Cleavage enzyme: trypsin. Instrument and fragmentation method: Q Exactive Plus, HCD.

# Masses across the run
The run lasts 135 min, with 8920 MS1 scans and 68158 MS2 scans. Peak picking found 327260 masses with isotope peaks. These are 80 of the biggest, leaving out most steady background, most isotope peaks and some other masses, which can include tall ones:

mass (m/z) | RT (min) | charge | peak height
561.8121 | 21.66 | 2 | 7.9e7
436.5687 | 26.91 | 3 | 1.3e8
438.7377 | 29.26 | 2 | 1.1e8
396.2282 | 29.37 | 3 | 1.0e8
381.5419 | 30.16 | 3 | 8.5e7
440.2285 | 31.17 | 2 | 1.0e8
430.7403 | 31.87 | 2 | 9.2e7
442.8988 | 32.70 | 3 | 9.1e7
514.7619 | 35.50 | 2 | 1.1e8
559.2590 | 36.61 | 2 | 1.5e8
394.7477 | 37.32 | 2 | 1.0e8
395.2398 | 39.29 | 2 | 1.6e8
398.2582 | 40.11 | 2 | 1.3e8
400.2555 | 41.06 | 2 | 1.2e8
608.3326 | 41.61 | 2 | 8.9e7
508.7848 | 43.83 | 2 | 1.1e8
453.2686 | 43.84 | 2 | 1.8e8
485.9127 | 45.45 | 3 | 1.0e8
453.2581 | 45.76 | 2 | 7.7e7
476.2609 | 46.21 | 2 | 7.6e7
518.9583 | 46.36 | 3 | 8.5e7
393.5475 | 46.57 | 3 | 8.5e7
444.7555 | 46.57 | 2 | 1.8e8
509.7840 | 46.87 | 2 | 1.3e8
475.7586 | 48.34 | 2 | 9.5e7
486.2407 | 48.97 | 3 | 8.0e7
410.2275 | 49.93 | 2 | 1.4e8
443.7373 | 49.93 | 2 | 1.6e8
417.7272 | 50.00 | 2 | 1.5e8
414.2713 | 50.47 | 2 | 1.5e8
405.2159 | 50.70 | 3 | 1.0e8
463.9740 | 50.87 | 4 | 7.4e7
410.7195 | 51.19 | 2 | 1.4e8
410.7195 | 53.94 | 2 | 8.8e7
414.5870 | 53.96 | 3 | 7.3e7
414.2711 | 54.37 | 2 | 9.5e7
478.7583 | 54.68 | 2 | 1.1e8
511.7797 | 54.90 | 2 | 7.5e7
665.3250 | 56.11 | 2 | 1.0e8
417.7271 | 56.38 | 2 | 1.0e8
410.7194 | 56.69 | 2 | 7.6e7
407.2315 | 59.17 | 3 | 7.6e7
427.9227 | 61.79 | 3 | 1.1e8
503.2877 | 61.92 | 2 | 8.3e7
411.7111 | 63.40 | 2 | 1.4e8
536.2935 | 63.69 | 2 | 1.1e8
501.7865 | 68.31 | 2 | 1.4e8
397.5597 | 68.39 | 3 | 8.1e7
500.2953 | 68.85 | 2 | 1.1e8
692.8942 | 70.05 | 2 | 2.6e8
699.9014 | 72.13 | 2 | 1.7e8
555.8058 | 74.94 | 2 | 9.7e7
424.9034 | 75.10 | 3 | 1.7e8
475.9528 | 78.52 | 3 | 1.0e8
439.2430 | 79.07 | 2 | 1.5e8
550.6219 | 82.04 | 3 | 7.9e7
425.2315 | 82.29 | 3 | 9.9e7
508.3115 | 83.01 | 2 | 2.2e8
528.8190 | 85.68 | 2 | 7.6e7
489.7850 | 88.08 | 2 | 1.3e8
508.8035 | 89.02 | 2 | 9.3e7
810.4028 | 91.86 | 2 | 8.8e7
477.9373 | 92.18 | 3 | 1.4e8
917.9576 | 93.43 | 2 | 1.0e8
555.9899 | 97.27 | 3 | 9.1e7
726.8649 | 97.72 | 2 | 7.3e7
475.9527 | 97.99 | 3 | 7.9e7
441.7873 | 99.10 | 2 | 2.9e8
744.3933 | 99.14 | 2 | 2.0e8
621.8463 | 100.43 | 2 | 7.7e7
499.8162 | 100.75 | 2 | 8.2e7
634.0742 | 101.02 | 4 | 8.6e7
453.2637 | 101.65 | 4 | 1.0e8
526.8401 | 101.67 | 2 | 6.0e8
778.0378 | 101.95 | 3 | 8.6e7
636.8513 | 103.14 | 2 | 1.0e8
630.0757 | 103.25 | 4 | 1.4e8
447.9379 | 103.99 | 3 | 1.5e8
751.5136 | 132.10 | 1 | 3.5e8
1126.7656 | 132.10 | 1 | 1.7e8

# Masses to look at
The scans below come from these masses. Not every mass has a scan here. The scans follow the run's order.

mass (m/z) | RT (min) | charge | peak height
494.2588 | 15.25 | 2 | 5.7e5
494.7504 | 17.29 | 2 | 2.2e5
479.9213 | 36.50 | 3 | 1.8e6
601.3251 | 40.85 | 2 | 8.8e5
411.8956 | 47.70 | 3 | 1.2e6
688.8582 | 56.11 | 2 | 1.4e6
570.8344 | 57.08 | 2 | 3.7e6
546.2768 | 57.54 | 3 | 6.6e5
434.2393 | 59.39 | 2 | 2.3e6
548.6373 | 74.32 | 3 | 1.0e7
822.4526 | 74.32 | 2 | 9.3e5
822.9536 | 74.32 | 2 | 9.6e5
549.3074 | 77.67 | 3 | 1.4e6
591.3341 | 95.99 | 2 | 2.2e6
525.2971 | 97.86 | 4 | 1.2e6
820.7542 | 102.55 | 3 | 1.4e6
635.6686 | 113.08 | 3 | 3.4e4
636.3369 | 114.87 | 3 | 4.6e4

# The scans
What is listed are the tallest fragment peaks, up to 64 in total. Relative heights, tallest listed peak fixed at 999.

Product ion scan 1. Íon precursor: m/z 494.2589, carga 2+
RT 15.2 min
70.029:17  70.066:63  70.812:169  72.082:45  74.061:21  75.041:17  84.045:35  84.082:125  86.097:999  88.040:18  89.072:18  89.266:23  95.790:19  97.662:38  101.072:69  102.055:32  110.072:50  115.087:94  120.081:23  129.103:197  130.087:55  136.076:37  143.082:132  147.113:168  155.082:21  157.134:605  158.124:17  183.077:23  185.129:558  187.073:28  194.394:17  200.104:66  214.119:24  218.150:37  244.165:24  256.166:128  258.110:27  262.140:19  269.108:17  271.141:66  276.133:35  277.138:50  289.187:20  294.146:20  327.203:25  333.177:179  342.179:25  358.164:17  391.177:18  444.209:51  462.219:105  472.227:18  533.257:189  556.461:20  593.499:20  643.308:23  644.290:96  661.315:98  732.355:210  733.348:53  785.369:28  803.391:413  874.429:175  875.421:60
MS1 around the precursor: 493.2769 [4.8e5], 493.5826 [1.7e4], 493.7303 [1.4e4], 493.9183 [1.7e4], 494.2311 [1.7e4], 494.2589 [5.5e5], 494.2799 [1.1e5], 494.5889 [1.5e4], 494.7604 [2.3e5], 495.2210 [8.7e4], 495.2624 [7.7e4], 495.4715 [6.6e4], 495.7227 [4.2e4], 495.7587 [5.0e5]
Peptide matches:
* LAAAQAEGEK (confidence 0.99)
Fragment ions:
147.113	y1
333.177	y3
462.219	y4
533.257	y5
661.315	y6
732.355	y7
803.391	y8
874.429	y9
185.129	b2
256.166	b3
327.203	b4
129.103	y1-H2O
130.087	y1-NH3
444.209	y4-H2O
643.308	y6-H2O
644.290	y6-NH3
358.164	y7-NH3^2+
157.134	a2
115.087	int(AA-CO)
143.082	int(AA)
187.073	int(EG)
200.104	int(AQ)
214.119	int(AAA)
258.110	int(AEG)
271.141	int(AAQ)
342.179	int(AAAQ)
84.045	E-H2O immonium
84.082	K-NH3 immonium
86.097	L/I immonium
101.072	Q immonium
102.055	E immonium

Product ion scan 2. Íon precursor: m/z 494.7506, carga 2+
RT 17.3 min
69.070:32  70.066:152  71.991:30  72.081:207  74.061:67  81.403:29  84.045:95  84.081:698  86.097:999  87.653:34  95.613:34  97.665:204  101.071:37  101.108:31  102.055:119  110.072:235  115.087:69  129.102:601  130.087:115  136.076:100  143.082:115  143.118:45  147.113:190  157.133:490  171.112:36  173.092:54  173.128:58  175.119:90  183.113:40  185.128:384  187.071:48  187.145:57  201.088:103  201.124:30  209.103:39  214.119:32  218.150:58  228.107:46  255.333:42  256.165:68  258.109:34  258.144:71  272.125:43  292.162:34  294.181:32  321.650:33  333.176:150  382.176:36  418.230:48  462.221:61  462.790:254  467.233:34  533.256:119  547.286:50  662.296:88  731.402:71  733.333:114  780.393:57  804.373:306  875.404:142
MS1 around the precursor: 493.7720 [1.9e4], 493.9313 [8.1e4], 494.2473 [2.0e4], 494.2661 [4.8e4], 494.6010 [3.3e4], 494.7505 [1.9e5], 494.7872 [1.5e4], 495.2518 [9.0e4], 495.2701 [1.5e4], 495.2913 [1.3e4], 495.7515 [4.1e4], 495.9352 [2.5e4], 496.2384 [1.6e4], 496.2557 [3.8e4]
Against scan 1, the neutral mass is about 0.98 Da heavier. The peaks in common include scan 1's b2, b3, y1, y3, y4 and y5. Shifted by that mass: that scan's y6 to 662.296, y7 to 733.333, y8 to 804.373, y9 to 875.404.
Peptide matches:
* LAAAQ[Deamidated]AEGEK (confidence 0.99)
Fragment ions:
147.113	y1
333.176	y3
462.221	y4
533.256	y5
662.296	y6
733.333	y7
804.373	y8
875.404	y9
185.128	b2
256.165	b3
129.102	y1-H2O
130.087	y1-NH3
258.144	y2-H2O
157.133	a2
115.087	int(AA-CO)
143.082	int(AA)
173.092	int(AQ[Deamidated]-CO)
187.071	int(EG)
201.088	int(AQ[Deamidated])
214.119	int(AAA)
258.109	int(AEG)
272.125	int(AAQ[Deamidated])
84.045	E-H2O immonium
84.081	K-NH3 immonium
86.097	L/I immonium
101.108	K immonium
102.055	E immonium

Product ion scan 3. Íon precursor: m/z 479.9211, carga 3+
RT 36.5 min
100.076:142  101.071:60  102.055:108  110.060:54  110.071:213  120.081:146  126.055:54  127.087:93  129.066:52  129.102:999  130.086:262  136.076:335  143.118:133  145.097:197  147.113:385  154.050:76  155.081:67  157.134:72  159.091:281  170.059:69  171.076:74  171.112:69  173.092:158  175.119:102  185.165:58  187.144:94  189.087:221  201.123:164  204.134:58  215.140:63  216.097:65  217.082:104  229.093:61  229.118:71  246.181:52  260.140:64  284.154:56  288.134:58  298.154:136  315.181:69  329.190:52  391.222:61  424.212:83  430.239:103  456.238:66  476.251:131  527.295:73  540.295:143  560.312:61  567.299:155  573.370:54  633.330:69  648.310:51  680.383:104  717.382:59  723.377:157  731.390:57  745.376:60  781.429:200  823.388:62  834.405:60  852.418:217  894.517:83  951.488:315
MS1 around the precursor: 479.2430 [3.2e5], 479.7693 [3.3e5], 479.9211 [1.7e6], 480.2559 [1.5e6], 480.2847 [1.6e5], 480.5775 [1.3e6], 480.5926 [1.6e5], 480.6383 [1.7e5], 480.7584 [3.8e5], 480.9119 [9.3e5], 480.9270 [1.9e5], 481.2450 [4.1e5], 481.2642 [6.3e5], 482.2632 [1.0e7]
Peptide matches:
* ATWKVEYERAGK (confidence 0.99)
Fragment ions:
147.113	y1
204.134	y2
560.312	y5
723.377	y6
852.418	y7
951.488	y8
476.251	y8^2+
540.295	y9^2+
633.330	y10^2+
456.238	y11^3+
173.092	b2
129.102	y1-H2O
130.086	y1-NH3
834.405	y7-H2O
155.081	b2-H2O
145.097	a2
102.055	E immonium
136.076	Y immonium
159.091	W immonium

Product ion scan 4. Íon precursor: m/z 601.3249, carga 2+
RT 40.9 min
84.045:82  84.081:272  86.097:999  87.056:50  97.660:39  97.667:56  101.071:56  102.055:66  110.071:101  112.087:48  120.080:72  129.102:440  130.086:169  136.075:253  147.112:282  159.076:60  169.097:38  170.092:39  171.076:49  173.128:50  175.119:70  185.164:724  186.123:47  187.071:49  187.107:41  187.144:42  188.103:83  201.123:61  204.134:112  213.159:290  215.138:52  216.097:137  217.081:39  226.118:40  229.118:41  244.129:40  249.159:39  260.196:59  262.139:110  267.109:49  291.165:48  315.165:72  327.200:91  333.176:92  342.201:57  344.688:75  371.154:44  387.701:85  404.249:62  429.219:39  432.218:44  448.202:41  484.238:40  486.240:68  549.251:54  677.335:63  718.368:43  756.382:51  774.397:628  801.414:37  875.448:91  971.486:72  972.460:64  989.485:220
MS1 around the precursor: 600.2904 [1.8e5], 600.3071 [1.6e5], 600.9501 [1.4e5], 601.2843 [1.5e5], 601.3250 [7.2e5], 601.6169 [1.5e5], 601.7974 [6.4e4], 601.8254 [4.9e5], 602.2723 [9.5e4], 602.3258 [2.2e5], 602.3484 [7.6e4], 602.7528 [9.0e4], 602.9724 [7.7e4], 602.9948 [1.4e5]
Peptide matches:
* IVNTPGSELSGK (confidence 0.99)
Fragment ions:
147.112	y1
204.134	y2
291.165	y3
404.249	y4
774.397	y8
387.701	y8^2+
875.448	y9
989.485	y10
213.159	b2
327.200	b3
129.102	y1-H2O
130.086	y1-NH3
186.123	y2-H2O
187.107	y2-NH3
756.382	y8-H2O
429.219	y9-H2O^2+
972.460	y10-NH3
486.240	y10-H2O^2+
185.164	a2
173.128	int(LS-CO)
188.103	int(NT-CO)
201.123	int(LS)
216.097	int(NT)
217.081	int(SE)
315.165	int(VNT)
371.154	int(PGSE)
484.238	int(PGSEL)
84.045	E-H2O immonium
84.081	K-NH3 immonium
86.097	L/I immonium
87.056	N immonium
102.055	E immonium

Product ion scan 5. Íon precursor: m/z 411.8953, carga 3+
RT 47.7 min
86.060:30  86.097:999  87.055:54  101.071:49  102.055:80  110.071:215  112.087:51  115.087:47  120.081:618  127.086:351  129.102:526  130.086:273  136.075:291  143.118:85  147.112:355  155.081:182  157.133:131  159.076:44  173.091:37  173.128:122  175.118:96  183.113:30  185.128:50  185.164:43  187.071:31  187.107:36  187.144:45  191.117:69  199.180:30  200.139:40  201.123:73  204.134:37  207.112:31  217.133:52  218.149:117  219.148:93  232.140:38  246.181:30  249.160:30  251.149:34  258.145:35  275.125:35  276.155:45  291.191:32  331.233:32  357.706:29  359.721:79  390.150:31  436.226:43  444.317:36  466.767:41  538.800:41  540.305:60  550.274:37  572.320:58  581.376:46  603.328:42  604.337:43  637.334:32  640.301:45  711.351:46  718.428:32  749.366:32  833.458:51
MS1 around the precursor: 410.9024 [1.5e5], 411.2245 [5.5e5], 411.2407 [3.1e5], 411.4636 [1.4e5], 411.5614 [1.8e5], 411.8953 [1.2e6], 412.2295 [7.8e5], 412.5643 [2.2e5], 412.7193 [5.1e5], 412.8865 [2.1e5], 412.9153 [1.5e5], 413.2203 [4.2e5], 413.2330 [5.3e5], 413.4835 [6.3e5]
Peptide matches:
* GPFVDHHLLAK (confidence 0.99)
Fragment ions:
147.112	y1
218.149	y2
331.233	y3
444.317	y4
581.376	y5
291.191	y5^2+
718.428	y6
359.721	y6^2+
833.458	y7
466.767	y8^2+
540.305	y9^2+
155.081	b2
129.102	y1-H2O
130.086	y1-NH3
200.139	y2-H2O
201.123	y2-NH3
127.086	a2
157.133	int(LA-CO)
185.128	int(LA)
251.149	int(HL)
275.125	int(HH)
390.150	int(DHH)
86.097	L/I immonium
110.071	H immonium
120.081	F immonium

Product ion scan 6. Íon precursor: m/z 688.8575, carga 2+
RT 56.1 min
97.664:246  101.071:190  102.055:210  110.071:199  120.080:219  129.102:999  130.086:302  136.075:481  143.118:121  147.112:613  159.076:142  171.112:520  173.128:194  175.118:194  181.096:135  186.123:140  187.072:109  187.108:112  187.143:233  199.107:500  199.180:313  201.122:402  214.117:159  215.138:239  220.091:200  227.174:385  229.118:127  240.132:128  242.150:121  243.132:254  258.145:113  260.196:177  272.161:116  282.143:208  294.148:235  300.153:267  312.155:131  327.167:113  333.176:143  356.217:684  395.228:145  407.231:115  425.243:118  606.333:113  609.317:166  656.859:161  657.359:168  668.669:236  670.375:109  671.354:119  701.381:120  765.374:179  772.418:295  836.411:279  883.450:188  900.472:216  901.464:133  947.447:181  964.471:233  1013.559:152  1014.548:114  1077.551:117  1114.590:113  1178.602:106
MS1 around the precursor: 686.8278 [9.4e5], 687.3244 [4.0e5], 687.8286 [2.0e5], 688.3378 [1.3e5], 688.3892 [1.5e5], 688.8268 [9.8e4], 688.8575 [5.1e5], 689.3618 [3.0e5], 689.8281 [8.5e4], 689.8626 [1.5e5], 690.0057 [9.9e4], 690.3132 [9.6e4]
Peptide matches:
* TPTLQATQELM[Oxidation]K (confidence 0.99)
Fragment ions:
147.112	y1
294.148	y2
407.231	y3
765.374	y6
836.411	y7
964.471	y8
1077.551	y9
1178.602	y10
199.107	b2
300.153	b3
129.102	y1-H2O
130.086	y1-NH3
701.381	y6-CH4SO
772.418	y7-CH4SO
900.472	y8-CH4SO
947.447	y8-NH3
1013.559	y9-CH4SO
181.096	b2-H2O
282.143	b3-H2O
395.228	b4-H2O
171.112	a2
272.161	a3
656.859	p-CH4SO^2+
101.071	Q immonium
102.055	E immonium
657.359	p-CH4SO^2+ 13C

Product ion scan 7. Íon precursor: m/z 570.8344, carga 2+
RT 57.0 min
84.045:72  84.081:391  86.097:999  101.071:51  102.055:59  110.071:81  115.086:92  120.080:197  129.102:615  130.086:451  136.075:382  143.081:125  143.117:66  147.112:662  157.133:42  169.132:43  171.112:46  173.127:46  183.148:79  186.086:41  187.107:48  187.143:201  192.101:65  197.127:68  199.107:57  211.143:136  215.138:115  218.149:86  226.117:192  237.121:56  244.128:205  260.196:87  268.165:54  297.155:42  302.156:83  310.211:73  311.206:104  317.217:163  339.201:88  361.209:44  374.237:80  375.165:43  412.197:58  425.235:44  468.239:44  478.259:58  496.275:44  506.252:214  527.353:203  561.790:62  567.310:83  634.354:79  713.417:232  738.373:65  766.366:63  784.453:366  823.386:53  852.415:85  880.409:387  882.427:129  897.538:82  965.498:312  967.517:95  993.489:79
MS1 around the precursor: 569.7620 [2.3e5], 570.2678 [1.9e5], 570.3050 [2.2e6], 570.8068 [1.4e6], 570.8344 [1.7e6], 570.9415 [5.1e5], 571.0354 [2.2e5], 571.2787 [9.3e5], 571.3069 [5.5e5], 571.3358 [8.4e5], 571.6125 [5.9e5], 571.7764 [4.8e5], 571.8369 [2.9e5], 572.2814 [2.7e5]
Peptide matches:
* AATLAGEPIVAK (confidence 0.99)
Fragment ions:
147.112	y1
218.149	y2
317.217	y3
527.353	y5
713.417	y7
784.453	y8
897.538	y9
143.081	b2
244.128	b3
129.102	y1-H2O
130.086	y1-NH3
226.117	b3-H2O
339.201	b4-H2O
115.086	a2
143.117	int(VA-CO)
171.112	int(VA)
183.148	int(PI-CO)
187.143	int(TL-CO)
197.127	int(TL-H2O)
211.143	int(PI)
215.138	int(TL)
310.211	int(PIV)
84.045	E-H2O immonium
84.081	K-NH3 immonium
86.097	L/I immonium
102.055	E immonium

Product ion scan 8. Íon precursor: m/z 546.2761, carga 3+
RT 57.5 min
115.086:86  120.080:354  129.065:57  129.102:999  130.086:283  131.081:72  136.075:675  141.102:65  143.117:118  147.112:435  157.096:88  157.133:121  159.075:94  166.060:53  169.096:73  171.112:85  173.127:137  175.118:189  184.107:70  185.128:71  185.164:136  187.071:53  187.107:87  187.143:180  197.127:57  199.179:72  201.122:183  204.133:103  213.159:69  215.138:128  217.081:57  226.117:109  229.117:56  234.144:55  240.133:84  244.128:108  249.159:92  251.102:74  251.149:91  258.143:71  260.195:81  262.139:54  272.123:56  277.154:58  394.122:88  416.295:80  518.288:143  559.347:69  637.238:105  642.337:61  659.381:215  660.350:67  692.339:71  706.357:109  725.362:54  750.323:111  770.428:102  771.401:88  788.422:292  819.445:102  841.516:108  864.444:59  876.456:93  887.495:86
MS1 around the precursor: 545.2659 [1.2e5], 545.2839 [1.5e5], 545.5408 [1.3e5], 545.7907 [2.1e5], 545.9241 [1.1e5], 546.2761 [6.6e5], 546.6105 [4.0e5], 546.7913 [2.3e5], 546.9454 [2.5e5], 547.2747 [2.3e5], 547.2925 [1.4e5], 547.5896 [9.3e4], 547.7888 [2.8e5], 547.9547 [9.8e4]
Peptide matches:
* DKDYDLVENEIRK (confidence 0.95)
Fragment ions:
147.112	y1
416.295	y3
659.381	y5
788.422	y6
887.495	y7
244.128	b2
637.238	b5
750.323	b6
129.102	y1-H2O
130.086	y1-NH3
771.401	y6-NH3
226.117	b2-H2O
394.122	int(DYD)
136.075	Y immonium

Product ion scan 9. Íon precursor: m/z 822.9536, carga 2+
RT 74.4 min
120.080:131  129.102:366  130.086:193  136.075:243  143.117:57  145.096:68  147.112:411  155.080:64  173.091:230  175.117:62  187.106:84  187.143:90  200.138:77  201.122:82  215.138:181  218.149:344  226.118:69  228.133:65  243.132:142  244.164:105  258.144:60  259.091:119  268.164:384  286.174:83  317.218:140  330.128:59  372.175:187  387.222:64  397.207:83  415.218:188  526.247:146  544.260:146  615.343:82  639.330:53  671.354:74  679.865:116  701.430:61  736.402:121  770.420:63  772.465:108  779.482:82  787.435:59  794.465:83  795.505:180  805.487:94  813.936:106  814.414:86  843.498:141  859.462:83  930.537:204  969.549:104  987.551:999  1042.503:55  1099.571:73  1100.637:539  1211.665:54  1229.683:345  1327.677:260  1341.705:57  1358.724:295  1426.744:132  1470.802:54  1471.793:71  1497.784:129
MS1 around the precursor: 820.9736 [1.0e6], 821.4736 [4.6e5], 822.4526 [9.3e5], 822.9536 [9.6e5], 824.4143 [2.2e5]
Peptide matches:
* ATIEELGSAARVEVAK picked at isotope +1 (confidence 0.99)
Fragment ions:
147.112	y1
218.149	y2
317.218	y3
701.430	y6
772.465	y7
843.498	y8
930.537	y9
987.551	y10
1100.637	y11
1229.683	y12
615.343	y12^2+
1358.724	y13
679.865	y13^2+
1471.793	y14
736.402	y14^2+
173.091	b2
286.174	b3
415.218	b4
544.260	b5
1099.571	b11
1327.677	b13
1426.744	b14
1497.784	b15
129.102	y1-H2O
130.086	y1-NH3
200.138	y2-H2O
201.122	y2-NH3
969.549	y10-H2O
1211.665	y12-H2O
1341.705	y13-NH3
671.354	y13-NH3^2+
155.080	b2-H2O
268.164	b3-H2O
397.207	b4-H2O
526.247	b5-H2O
639.330	b6-H2O
145.096	a2
387.222	a4
813.936	p-NH3^2+
187.143	int(TI-CO)
215.138	int(TI)
243.132	int(IE)
258.144	int(LGS)
259.091	int(EE)
372.175	int(IEE)

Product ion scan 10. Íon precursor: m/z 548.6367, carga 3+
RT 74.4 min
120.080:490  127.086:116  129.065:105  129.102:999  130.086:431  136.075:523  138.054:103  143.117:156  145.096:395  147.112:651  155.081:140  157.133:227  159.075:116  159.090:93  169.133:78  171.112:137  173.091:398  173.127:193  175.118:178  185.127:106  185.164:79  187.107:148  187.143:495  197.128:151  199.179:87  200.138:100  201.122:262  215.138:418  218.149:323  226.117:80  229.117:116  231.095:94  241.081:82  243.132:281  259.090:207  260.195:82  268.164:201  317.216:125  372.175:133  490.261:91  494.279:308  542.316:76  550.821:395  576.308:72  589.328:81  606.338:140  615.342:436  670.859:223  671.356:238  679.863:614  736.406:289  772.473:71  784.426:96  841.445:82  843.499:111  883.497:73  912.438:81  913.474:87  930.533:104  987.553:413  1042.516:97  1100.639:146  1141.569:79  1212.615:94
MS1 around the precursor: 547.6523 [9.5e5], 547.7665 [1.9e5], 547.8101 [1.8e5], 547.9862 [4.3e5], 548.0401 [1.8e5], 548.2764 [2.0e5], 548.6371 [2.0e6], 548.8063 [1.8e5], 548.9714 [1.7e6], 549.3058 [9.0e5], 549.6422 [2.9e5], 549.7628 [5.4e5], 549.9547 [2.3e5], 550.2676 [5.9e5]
Peptide matches:
* ATIEELGSAARVEVAK (confidence 0.99)
Fragment ions:
147.112	y1
218.149	y2
317.216	y3
843.499	y8
930.533	y9
987.553	y10
494.279	y10^2+
1100.639	y11
550.821	y11^2+
615.342	y12^2+
679.863	y13^2+
736.406	y14^2+
173.091	b2
129.102	y1-H2O
130.086	y1-NH3
200.138	y2-H2O
201.122	y2-NH3
606.338	y12-H2O^2+
670.859	y13-H2O^2+
671.356	y13-NH3^2+
155.081	b2-H2O
268.164	b3-H2O
145.096	a2
143.117	int(LG-CO)
159.075	int(SA)
171.112	int(LG)
187.143	int(TI-CO)
197.128	int(TI-H2O)
215.138	int(TI)
229.117	int(VE)
231.095	int(EE-CO)
241.081	int(EE-H2O)
243.132	int(IE)
259.090	int(EE)
372.175	int(IEE)

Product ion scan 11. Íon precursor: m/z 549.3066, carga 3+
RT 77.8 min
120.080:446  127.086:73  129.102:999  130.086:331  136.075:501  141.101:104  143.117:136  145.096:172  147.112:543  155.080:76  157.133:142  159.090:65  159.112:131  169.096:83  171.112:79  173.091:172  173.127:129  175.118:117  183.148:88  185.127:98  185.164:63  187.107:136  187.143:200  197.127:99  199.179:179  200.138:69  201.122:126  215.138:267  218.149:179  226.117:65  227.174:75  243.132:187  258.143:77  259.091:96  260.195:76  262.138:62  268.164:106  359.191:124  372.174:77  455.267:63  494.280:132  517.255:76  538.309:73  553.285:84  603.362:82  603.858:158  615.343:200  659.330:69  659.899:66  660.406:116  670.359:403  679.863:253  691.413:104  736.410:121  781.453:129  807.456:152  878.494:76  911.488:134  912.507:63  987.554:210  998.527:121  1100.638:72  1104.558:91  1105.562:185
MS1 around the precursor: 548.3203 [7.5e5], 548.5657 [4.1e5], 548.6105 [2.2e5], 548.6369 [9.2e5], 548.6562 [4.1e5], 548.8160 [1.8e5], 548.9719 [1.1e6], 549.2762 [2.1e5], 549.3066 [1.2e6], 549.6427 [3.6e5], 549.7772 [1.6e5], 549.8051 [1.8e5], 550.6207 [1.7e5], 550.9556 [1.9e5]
Peptide matches:
* ATIEELGSAARVEVAK picked at isotope +2 (confidence 0.99)
Fragment ions:
147.112	y1
218.149	y2
159.112	y3^2+
987.554	y10
494.280	y10^2+
1100.638	y11
615.343	y12^2+
679.863	y13^2+
736.410	y14^2+
173.091	b2
129.102	y1-H2O
130.086	y1-NH3
200.138	y2-H2O
201.122	y2-NH3
155.080	b2-H2O
268.164	b3-H2O
145.096	a2
258.143	int(LGS)
372.174	int(IEE)

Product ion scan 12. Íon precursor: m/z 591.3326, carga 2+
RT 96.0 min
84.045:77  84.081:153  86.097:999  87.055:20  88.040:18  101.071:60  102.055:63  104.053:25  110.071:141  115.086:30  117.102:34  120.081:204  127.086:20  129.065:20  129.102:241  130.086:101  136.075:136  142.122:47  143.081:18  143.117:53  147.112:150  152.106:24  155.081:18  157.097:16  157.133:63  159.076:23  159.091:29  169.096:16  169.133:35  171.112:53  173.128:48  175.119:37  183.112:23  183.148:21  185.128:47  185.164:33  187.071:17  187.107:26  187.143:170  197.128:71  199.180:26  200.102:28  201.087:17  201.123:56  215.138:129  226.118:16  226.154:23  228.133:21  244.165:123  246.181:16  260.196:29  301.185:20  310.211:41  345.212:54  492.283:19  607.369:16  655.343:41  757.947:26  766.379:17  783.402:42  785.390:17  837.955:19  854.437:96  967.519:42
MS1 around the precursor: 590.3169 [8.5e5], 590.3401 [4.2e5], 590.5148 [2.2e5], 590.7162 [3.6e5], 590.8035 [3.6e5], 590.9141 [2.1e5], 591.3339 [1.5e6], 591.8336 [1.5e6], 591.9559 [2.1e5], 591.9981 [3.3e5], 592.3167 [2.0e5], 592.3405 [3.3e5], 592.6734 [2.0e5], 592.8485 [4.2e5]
Peptide matches:
* LTIAQYFTPK (confidence 0.99)
Fragment ions:
147.112	y1
244.165	y2
345.212	y3
492.283	y4
655.343	y5
783.402	y6
854.437	y7
967.519	y8
215.138	b2
129.102	y1-H2O
130.086	y1-NH3
226.154	y2-H2O
766.379	y6-NH3
197.128	b2-H2O
310.211	b3-H2O
187.143	a2
157.133	int(IA-CO)
185.128	int(IA)
200.102	int(AQ)
84.045	Q-NH3 immonium
84.081	K-NH3 immonium
86.097	L/I immonium
101.071	Q immonium
120.081	F immonium
136.075	Y immonium

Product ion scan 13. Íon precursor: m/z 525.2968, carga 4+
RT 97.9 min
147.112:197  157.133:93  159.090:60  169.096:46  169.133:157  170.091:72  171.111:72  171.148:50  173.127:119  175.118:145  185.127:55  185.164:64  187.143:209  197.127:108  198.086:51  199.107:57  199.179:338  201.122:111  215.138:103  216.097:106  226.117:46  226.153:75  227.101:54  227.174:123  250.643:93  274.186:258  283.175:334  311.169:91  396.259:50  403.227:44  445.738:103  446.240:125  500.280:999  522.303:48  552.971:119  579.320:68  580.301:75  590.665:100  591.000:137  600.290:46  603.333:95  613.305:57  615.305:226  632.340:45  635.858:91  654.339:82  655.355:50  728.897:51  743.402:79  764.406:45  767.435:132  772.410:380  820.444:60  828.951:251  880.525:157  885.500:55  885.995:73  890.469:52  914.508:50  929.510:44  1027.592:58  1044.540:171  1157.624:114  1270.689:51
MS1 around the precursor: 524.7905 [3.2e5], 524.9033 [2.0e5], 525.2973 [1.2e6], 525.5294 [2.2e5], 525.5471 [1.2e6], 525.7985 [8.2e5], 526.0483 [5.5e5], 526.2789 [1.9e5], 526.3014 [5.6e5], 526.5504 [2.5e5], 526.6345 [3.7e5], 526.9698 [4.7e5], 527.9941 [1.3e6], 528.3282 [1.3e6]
Peptide matches:
* GGTILLSARLPEFKDPEVR (confidence 0.99)
Fragment ions:
175.118	y1
274.186	y2
403.227	y3
500.280	y4
250.643	y4^2+
615.305	y5
743.402	y6
890.469	y7
445.738	y7^2+
728.897	y12^2+
772.410	y13^2+
828.951	y14^2+
552.971	y14^3+
885.500	y15^2+
590.665	y15^3+
216.097	b3
820.444	y14-NH3^2+
198.086	b3-H2O
311.169	b4-H2O
173.127	int(LS-CO)
187.143	int(TI-CO)
197.127	int(TI-H2O)
199.107	int(PE-CO)
199.179	int(IL-CO)
201.122	int(LS)
215.138	int(TI)
227.101	int(PE)
227.174	int(IL)
591.000	y15^3+ 13C
885.995	y15^2+ 13C

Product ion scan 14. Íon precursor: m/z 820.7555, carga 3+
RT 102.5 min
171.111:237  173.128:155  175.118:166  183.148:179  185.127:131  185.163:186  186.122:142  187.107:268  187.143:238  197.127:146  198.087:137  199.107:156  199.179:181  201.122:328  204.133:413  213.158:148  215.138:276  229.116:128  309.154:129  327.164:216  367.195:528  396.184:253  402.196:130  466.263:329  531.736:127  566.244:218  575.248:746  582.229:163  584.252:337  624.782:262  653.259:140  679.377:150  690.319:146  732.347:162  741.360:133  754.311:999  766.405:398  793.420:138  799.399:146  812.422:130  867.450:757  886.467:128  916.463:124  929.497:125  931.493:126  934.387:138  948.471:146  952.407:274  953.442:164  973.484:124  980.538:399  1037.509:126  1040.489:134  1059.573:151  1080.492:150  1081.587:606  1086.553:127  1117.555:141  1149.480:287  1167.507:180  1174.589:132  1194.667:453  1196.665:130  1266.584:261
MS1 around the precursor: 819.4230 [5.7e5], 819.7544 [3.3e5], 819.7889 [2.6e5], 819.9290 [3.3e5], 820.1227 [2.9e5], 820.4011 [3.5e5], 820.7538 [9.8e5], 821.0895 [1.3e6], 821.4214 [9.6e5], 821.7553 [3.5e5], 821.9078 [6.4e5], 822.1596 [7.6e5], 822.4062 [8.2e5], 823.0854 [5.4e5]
Peptide matches:
* M[Oxidation]YRN[Deamidated]ATPTQSVLTITSNVVYGK (confidence 0.95)
Fragment ions:
204.133	y2
367.195	y3
466.263	y4
679.377	y6
766.405	y7
867.450	y8
980.538	y9
1081.587	y10
1194.667	y11
582.229	b4
653.259	b5
754.311	b6
952.407	b8
1080.492	b9
1167.507	b10
584.252	b10^2+
1266.584	b11
690.319	b12^2+
948.471	b17^2+
186.122	y2-H2O
187.107	y2-NH3
931.493	y18-NH3^2+
934.387	b8-H2O
531.736	b9-H2O^2+
1149.480	b10-H2O
575.248	b10-H2O^2+
624.782	b11-H2O^2+
732.347	b13-NH3^2+
171.111	int(TP-CO)
185.163	int(VL-CO)
187.143	int(LT-CO)
197.127	int(LT-H2O)
199.107	int(TP)
213.158	int(VL)
215.138	int(LT)
309.154	int(PTQ-H2O)
327.164	int(PTQ)
402.196	int(TSNV)

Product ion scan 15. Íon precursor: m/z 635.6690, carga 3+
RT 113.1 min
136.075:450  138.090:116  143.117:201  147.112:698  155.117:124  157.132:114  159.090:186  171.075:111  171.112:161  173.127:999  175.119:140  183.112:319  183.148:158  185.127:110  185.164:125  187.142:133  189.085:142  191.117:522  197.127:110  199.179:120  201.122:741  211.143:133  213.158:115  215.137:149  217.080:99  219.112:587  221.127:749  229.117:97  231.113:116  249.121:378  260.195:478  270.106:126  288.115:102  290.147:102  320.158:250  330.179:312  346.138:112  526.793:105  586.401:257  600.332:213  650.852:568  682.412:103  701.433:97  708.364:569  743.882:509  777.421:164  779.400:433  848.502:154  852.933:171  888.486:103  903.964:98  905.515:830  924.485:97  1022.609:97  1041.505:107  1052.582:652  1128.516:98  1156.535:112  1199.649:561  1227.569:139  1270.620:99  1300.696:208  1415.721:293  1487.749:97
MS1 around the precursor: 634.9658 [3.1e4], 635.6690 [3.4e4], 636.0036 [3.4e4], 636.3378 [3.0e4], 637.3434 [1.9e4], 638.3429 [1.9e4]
Peptide matches:
* VTFAADTFFGFDRAVLK (confidence 0.99)
Fragment ions:
147.112	y1
260.195	y2
586.401	y5
701.433	y6
905.515	y8
1052.582	y9
526.793	y9^2+
1199.649	y10
600.332	y10^2+
1300.696	y11
650.852	y11^2+
1415.721	y12
708.364	y12^2+
743.882	y13^2+
779.400	y14^2+
852.933	y15^2+
201.122	b2
888.486	y8-NH3
183.112	b2-H2O
330.179	b3-H2O
173.127	a2
143.117	int(AV-CO)
171.112	int(AV)
185.164	int(VL-CO)
189.085	int(DT-CO)
191.117	int(FA-CO)
213.158	int(VL)
217.080	int(DT)
219.112	int(FA)
221.127	int(TF-CO)
231.113	int(TF-H2O)
249.121	int(TF)
270.106	int(ADT-H2O)
288.115	int(ADT)
290.147	int(FAA)
320.158	int(TFA)

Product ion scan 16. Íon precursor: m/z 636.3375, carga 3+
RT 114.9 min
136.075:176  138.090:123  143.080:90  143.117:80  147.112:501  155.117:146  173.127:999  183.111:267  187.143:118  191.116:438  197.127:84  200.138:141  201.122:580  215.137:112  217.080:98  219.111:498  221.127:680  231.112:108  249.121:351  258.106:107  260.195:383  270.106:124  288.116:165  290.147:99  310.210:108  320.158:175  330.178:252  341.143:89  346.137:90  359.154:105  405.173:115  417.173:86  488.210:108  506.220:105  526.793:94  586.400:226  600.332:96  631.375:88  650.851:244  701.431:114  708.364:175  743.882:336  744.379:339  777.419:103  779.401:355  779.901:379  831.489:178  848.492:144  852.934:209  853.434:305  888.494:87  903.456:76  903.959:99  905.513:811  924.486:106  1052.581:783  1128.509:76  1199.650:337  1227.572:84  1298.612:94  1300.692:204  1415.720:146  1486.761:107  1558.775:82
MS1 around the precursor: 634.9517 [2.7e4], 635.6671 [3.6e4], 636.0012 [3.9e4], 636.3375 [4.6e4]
Peptide matches:
* VTFAADTFFGFDRAVLK picked at isotope +2 (confidence 0.99)
Fragment ions:
147.112	y1
260.195	y2
586.400	y5
701.431	y6
848.492	y7
905.513	y8
1052.581	y9
526.793	y9^2+
1199.650	y10
600.332	y10^2+
1300.692	y11
650.851	y11^2+
1415.720	y12
708.364	y12^2+
1486.761	y13
743.882	y13^2+
779.401	y14^2+
852.934	y15^2+
903.456	y16^2+
201.122	b2
888.494	y8-NH3
183.111	b2-H2O
330.178	b3-H2O
173.127	a2
143.080	int(AA)
191.116	int(FA-CO)
217.080	int(DT)
219.111	int(FA)
221.127	int(TF-CO)
231.112	int(TF-H2O)
249.121	int(TF)
258.106	int(AAD)
270.106	int(ADT-H2O)
288.116	int(ADT)
290.147	int(FAA)
320.158	int(TFA)
359.154	int(AADT)
405.173	int(FAAD)
744.379	y13^2+ 13C
779.901	y14^2+ 13C
853.434	y15^2+ 13C
903.959	y16^2+ 13C

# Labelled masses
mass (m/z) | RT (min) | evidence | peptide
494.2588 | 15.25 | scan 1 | LAAAQAEGEK
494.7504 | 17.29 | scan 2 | LAAAQ[Deamidated]AEGEK
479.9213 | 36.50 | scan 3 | ATWKVEYERAGK
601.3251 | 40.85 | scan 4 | IVNTPGSELSGK
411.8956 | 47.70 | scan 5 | GPFVDHHLLAK
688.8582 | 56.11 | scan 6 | TPTLQATQELM[Oxidation]K
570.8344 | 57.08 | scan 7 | AATLAGEPIVAK
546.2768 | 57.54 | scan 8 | DKDYDLVENEIRK
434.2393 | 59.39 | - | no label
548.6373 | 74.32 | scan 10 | ATIEELGSAARVEVAK
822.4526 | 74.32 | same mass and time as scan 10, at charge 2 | ATIEELGSAARVEVAK
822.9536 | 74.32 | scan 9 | ATIEELGSAARVEVAK picked at isotope +1
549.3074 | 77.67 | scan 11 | ATIEELGSAARVEVAK picked at isotope +2
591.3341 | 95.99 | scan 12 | LTIAQYFTPK
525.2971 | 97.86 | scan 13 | GGTILLSARLPEFKDPEVR
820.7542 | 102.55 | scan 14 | M[Oxidation]YRN[Deamidated]ATPTQSVLTITSNVVYGK
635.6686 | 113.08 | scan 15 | VTFAADTFFGFDRAVLK
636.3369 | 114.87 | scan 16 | VTFAADTFFGFDRAVLK picked at isotope +2